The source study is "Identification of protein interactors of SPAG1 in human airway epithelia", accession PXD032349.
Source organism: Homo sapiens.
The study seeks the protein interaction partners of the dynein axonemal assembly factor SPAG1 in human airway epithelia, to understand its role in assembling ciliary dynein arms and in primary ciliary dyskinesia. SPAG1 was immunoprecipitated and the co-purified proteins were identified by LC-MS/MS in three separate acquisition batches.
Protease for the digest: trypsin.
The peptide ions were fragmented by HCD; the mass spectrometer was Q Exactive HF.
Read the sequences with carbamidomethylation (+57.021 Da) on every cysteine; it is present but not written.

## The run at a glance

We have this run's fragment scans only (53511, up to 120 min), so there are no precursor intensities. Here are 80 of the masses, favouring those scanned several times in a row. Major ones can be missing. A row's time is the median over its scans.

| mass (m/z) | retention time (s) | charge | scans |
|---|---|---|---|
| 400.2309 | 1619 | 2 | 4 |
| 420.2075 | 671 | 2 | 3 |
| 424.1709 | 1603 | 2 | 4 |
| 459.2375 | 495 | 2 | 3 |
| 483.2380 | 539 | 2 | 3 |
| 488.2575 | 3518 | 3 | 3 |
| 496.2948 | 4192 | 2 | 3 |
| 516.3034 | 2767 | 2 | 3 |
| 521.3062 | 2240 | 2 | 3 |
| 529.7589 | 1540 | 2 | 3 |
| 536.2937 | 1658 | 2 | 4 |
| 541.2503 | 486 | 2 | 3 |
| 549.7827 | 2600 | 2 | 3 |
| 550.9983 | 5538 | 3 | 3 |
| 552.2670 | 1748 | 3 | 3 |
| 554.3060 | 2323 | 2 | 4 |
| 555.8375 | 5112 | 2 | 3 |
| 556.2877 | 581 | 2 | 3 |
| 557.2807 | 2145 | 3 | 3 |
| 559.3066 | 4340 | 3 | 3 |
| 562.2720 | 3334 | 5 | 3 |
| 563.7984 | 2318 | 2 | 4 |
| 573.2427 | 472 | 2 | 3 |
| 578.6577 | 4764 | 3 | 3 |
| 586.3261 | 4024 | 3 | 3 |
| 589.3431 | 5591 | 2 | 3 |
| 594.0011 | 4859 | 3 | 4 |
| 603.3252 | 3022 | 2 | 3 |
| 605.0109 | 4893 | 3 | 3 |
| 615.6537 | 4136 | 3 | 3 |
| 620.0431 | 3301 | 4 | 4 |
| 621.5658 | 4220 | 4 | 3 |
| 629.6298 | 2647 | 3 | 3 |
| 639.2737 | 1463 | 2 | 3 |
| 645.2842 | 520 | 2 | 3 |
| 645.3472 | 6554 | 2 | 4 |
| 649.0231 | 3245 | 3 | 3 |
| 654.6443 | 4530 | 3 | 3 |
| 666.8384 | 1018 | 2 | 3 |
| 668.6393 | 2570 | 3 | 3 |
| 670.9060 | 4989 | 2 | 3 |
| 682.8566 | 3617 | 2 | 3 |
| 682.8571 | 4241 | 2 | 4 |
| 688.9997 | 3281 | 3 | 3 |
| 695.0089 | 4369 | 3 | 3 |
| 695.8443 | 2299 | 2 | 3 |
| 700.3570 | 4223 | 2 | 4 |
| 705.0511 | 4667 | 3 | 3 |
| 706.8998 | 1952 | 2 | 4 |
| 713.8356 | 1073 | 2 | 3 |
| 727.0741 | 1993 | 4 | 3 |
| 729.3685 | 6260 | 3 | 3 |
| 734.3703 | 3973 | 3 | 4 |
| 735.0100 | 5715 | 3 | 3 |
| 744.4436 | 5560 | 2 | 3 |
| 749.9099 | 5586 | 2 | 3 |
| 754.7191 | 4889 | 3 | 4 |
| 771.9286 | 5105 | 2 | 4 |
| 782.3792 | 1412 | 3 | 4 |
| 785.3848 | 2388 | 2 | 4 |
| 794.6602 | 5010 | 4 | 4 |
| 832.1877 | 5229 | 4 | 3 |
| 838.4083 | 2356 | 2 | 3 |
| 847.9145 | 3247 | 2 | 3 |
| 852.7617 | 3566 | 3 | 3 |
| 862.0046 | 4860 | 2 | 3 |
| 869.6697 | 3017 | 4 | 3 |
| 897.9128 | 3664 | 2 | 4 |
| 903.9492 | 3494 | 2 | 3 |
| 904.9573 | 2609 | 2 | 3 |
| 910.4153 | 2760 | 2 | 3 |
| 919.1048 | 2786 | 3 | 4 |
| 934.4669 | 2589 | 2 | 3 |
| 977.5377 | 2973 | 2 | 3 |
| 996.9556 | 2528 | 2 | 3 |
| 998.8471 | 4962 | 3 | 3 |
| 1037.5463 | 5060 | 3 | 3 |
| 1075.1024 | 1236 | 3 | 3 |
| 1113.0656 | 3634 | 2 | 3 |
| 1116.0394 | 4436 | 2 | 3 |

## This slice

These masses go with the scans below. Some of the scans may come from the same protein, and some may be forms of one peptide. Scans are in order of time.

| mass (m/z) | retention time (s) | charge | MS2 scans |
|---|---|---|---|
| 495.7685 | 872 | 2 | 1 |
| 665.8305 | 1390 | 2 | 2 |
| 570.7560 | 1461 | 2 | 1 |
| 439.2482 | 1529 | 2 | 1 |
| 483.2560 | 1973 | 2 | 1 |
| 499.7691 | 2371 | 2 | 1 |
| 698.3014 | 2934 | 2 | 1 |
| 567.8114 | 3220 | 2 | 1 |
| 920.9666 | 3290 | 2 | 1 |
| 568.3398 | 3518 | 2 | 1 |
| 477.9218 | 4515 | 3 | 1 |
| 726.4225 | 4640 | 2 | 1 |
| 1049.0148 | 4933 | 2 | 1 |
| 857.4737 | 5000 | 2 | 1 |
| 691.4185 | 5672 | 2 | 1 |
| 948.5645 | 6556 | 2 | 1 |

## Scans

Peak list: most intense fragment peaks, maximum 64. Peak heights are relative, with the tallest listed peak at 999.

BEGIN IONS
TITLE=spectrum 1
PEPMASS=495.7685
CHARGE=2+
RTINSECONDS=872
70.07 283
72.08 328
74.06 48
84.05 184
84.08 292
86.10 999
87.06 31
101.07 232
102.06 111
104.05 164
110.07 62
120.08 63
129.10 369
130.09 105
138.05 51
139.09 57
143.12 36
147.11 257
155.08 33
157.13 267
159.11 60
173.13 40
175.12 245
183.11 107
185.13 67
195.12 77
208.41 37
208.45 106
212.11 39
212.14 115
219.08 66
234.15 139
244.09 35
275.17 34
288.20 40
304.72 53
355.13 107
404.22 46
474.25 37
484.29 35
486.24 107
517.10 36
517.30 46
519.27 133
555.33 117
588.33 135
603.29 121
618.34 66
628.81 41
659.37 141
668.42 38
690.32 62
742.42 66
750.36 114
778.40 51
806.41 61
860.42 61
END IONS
Ions assigned: 147.11 (y1); 404.22 (y3); 517.30 (y4); 588.33 (y5); 659.37 (y6); 806.41 (y7); 185.13 (b2); 474.25 (b5); 129.10 (y1-H2O); 130.09 (y1-NH3); 742.42 (y7-CH4SO); 860.42 (y8-NH3); 157.13 (a2); 84.05 (immonium E-H2O); 84.08 (immonium K-NH3); 86.10 (immonium L/I); 101.07 (immonium Q); 102.06 (immonium E); 104.05 (immonium M)
Assignment: LAM(+15.99)AALQEK
Conf.: almost certain, 99%
Probably co-isolated: VRVEALQSGGGQER, 3+, precursor 495.93. Ions: 175.12 (y1); 484.29 (b4); 555.33 (b5); 603.29 (y6); 690.32 (y7)

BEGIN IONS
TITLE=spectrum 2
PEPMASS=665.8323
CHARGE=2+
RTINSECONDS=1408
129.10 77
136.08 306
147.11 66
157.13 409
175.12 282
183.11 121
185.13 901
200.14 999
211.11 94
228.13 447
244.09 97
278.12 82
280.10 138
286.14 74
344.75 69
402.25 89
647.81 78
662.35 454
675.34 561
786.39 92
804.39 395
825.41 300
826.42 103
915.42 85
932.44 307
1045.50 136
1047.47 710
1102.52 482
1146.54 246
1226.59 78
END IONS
Ions assigned: 175.12 (y1); 402.25 (y3); 675.34 (y6); 804.39 (y7); 932.44 (y8); 1047.47 (y9); 1146.54 (y10); 185.13 (b2); 915.42 (y8-NH3); 157.13 (a2); 200.14 (int QV-CO); 228.13 (int QV); 244.09 (int DQ); 286.14 (int AVD)
Assignment: LAVDQESADQVR
Conf.: almost certain, 99%

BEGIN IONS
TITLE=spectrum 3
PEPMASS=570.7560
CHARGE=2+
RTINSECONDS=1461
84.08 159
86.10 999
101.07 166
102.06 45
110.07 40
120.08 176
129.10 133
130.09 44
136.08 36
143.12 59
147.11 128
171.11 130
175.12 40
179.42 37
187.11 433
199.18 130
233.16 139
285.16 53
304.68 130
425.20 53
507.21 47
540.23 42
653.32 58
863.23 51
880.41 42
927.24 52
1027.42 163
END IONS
Ions assigned: 147.11 (y1); 425.20 (y3); 540.23 (y4); 653.32 (y5); 1027.42 (y9); 171.11 (b2); 129.10 (y1-H2O); 130.09 (y1-NH3); 143.12 (a2); 507.21 (int DIDY); 84.08 (immonium K-NH3); 86.10 (immonium L/I); 136.08 (immonium Y)
Assignment: LGDSDIDYDK
Conf.: almost certain, 99%

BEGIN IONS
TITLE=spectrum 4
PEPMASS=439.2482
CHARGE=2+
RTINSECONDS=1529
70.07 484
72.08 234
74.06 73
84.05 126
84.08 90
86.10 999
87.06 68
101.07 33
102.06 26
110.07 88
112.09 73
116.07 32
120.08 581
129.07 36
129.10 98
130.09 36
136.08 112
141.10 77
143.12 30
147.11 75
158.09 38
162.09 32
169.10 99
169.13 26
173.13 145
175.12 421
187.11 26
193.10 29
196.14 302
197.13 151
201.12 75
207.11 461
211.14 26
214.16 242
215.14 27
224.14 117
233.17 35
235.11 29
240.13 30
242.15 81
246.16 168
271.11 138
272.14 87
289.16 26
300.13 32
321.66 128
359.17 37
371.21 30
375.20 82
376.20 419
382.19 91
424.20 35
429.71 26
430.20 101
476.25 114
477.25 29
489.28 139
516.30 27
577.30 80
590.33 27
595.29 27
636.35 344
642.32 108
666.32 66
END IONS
Ions assigned: 175.12 (y1); 289.16 (y3); 376.20 (y4); 489.28 (y5); 636.35 (y6); 242.15 (b2); 158.09 (y1-NH3); 272.14 (y3-NH3); 359.17 (y4-NH3); 224.14 (b2-H2O); 371.21 (b3-H2O); 101.07 (a1); 214.16 (a2); 173.13 (int IS-CO); 201.12 (int IS); 84.05 (immonium Q-NH3); 86.10 (immonium L/I); 112.09 (immonium R-NH3); 120.08 (immonium F)
Assignment: QIFISGGR
Conf.: almost certain, 99%

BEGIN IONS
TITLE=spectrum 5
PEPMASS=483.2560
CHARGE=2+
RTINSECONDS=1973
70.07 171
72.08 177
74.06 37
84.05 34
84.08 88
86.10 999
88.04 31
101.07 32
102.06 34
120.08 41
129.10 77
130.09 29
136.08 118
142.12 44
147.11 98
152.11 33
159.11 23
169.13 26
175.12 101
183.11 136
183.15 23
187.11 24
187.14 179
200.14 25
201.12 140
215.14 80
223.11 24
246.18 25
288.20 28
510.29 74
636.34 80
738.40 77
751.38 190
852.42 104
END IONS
Ions assigned: 175.12 (y1); 288.20 (y2); 636.34 (y5); 751.38 (y6); 852.42 (y7); 215.14 (b2); 187.14 (a2); 74.06 (immonium T); 86.10 (immonium L/I); 88.04 (immonium D); 120.08 (immonium F)
Assignment: LTDSNFLR
Conf.: almost certain, 98%

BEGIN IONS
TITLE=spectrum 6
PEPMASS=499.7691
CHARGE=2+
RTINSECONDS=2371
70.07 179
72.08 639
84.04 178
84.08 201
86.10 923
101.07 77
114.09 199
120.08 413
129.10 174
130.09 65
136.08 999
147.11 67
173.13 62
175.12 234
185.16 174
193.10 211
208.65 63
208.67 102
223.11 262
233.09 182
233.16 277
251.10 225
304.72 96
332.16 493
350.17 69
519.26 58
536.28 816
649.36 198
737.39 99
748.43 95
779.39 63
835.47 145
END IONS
Ions assigned: 175.12 (y1); 536.28 (y4); 649.36 (y5); 748.43 (y6); 835.47 (y7); 251.10 (b2); 350.17 (b3); 519.26 (y4-NH3); 233.09 (b2-H2O); 332.16 (b3-H2O); 223.11 (a2); 70.07 (immonium P); 72.08 (immonium V); 86.10 (immonium L/I); 136.08 (immonium Y)
Assignment: YSVIPTYR
Conf.: almost certain, 99%

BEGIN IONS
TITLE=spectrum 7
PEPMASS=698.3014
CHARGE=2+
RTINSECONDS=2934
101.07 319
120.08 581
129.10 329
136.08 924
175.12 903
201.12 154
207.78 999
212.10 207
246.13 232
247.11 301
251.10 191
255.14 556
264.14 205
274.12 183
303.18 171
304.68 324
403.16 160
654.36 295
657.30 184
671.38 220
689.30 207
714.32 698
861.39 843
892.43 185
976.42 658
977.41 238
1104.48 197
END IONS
Ions assigned: 175.12 (y1); 657.30 (y5); 714.32 (y6); 861.39 (y7); 976.42 (y8); 1104.48 (y9); 274.12 (b2-H2O); 403.16 (b3-NH3); 101.07 (a1); 264.14 (a2); 689.30 (precursor-H2O^2); 120.08 (immonium F); 136.08 (immonium Y)
Assignment: QYQDFGGFYDR
Conf.: almost certain, 99%

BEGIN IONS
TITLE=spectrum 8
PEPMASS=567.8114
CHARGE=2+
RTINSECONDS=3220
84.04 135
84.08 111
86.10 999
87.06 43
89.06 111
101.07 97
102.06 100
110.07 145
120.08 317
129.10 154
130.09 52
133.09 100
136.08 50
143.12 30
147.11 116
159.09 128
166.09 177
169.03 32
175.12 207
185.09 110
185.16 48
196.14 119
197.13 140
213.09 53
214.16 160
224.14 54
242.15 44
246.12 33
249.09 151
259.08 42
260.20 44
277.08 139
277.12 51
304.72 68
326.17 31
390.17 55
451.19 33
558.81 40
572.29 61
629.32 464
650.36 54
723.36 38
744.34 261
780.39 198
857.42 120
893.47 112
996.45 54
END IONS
Ions assigned: 147.11 (y1); 260.20 (y2); 723.36 (y6); 780.39 (y7); 893.47 (y8); 242.15 (b2); 129.10 (y1-H2O); 130.09 (y1-NH3); 224.14 (b2-H2O); 857.42 (b8-H2O); 101.07 (a1); 214.16 (a2); 558.81 (precursor-H2O^2); 84.04 (immonium Q-NH3); 84.08 (immonium K-NH3); 86.10 (immonium L/I); 87.06 (immonium N); 120.08 (immonium F)
Assignment: QLLGDSNFLK
Conf.: almost certain, 99%

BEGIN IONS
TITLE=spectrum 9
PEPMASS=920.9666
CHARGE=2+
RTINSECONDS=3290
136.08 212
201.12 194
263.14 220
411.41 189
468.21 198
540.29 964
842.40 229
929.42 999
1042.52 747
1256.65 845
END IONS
Ions assigned: 540.29 (y6); 842.40 (y9); 929.42 (y10); 1042.52 (y11); 1256.65 (y13); 468.21 (b4-H2O); 201.12 (int VT)
Assignment: EIQDVTIISACAPPGGGR
Conf.: highly likely, 90%

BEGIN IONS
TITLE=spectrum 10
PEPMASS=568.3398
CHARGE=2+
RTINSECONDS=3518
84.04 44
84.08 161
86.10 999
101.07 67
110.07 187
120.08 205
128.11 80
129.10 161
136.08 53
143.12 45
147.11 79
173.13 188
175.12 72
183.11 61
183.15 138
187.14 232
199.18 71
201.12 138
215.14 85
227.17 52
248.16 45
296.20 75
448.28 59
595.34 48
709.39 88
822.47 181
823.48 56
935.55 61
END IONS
Ions assigned: 147.11 (y1); 248.16 (y2); 448.28 (y4); 595.34 (y5); 709.39 (y6); 822.47 (y7); 935.55 (y8); 201.12 (b2); 129.10 (y1-H2O); 183.11 (b2-H2O); 296.20 (b3-H2O); 173.13 (a2); 187.14 (int TI-CO); 199.18 (int II-CO); 215.14 (int TI); 227.17 (int II); 84.08 (immonium K-NH3); 86.10 (immonium L/I); 120.08 (immonium F)
Assignment: VTIINFTVTK
Conf.: almost certain, 99%

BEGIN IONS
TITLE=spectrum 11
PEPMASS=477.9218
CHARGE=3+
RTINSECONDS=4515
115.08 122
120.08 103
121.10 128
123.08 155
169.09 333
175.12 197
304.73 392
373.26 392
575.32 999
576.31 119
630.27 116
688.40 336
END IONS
Ions assigned: 175.12 (y1); 373.26 (y3); 575.32 (y5); 688.40 (y6); 630.27 (b6)
Assignment: SGLEDQLLSDVVR at M+1
Conf.: highly likely, 90%

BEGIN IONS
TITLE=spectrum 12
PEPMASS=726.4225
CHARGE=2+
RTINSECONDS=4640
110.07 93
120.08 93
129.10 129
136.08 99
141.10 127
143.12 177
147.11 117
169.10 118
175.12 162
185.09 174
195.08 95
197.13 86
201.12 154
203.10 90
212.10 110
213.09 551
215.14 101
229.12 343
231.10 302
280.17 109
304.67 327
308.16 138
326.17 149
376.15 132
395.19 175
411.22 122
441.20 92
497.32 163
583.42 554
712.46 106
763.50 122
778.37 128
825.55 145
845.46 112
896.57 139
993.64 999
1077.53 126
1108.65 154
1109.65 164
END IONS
Ions assigned: 147.11 (y1); 583.42 (y5); 712.46 (y6); 825.55 (y7); 896.57 (y8); 993.64 (y9); 497.32 (y9^2); 1108.65 (y10); 231.10 (b2); 129.10 (y1-H2O); 213.09 (b2-H2O); 326.17 (b3-H2O); 441.20 (b4-H2O); 203.10 (a2); 141.10 (int PA-CO); 169.10 (int PA); 197.13 (int TL-H2O); 201.12 (int LD-CO); 215.14 (int TL); 229.12 (int LD); 411.22 (int PALE); 1109.65 (y10+i)
Assignment: ETLDPALEPILLK
Conf.: almost certain, 99%

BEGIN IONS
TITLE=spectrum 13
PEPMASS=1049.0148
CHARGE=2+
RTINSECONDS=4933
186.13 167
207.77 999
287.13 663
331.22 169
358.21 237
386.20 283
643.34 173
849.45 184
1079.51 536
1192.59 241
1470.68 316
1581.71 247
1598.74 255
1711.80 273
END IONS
Ions assigned: 358.21 (y3); 849.45 (y7); 1079.51 (y9); 1192.59 (y10); 1470.68 (y12); 1598.74 (y13); 1711.80 (y14); 287.13 (b3); 386.20 (b4); 1581.71 (y13-NH3)
Assignment: TANVLQDYLDDYNLTNPK
Conf.: highly likely, 90%

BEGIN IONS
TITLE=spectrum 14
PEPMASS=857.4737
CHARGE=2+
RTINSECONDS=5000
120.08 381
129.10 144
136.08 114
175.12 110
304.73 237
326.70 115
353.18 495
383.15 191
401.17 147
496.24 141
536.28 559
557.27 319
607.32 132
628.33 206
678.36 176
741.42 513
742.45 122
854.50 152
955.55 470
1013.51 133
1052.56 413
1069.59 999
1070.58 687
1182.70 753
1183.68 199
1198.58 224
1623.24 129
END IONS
Ions assigned: 175.12 (y1); 741.42 (y6); 854.50 (y7); 955.55 (y8); 1069.59 (y9); 1182.70 (y10); 1052.56 (y9-NH3); 401.17 (b4-H2O)
Assignment: ETSTLINTILEVQPR
Conf.: highly likely, 90%

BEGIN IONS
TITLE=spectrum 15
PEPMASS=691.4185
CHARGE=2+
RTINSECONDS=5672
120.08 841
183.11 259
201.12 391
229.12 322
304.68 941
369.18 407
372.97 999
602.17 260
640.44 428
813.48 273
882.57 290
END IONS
Ions assigned: 640.44 (y6); 882.57 (y8); 229.12 (b2); 201.12 (a2)
Assignment: LDLSALEPVLLAK
Conf.: highly likely, 90%

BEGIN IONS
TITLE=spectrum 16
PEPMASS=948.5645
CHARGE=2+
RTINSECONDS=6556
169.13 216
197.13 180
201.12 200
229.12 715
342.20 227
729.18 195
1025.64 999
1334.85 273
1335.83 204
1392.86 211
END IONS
Ions assigned: 1025.64 (y11); 1334.85 (y14); 229.12 (b2); 342.20 (b3); 201.12 (a2); 169.13 (int PV-CO); 197.13 (int PV)
Assignment: DLIYGPVLPLSAIAGLVGK
Conf.: about even, 60%

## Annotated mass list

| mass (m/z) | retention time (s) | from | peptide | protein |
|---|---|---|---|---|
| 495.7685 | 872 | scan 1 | LAM(+15.99)AALQEK | TRIOBP |
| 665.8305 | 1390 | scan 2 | LAVDQESADQVR | DNAH6 |
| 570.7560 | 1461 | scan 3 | LGDSDIDYDK | DNAH6 |
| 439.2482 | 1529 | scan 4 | QIFISGGR | DNAH6 |
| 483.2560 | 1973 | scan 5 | LTDSNFLR | DNAH6 |
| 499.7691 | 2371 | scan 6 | YSVIPTYR | DNAH6 |
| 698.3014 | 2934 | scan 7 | QYQDFGGFYDR | DNAH6 |
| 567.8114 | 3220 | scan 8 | QLLGDSNFLK | DNAH6 |
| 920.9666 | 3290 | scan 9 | EIQDVTIISACAPPGGGR | DNAH6 |
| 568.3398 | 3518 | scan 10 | VTIINFTVTK | DNAH6 |
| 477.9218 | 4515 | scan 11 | SGLEDQLLSDVVR at M+1 | DNAH6 |
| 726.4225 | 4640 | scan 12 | ETLDPALEPILLK | DNAH6 |
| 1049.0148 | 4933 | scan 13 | TANVLQDYLDDYNLTNPK | DNAH6 |
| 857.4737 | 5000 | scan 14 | ETSTLINTILEVQPR | DNAH6 |
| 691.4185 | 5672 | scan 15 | LDLSALEPVLLAK | DNAH6 |
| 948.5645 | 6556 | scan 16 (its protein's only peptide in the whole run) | DLIYGPVLPLSAIAGLVGK (uncertain) | CFAP43, if the peptide is right (rests on one peptide) |

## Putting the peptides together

- Scans 2, 3, 4, 5, 6, 7, 8, 9, 10, 11, 12, 13, 14 and 15: 14 peptides of Dynein axonemal heavy chain 6 (DNAH6, Q9C0G6). These scans cover residues 2185-2195, 2202-2219, 2398-2415, 2711-2723, 2734-2745, 2830-2839, 3103-3110, 3129-3149, 3154-3163, 3186-3208, 3830-3844 and 4020-4027 of its 4158 residues.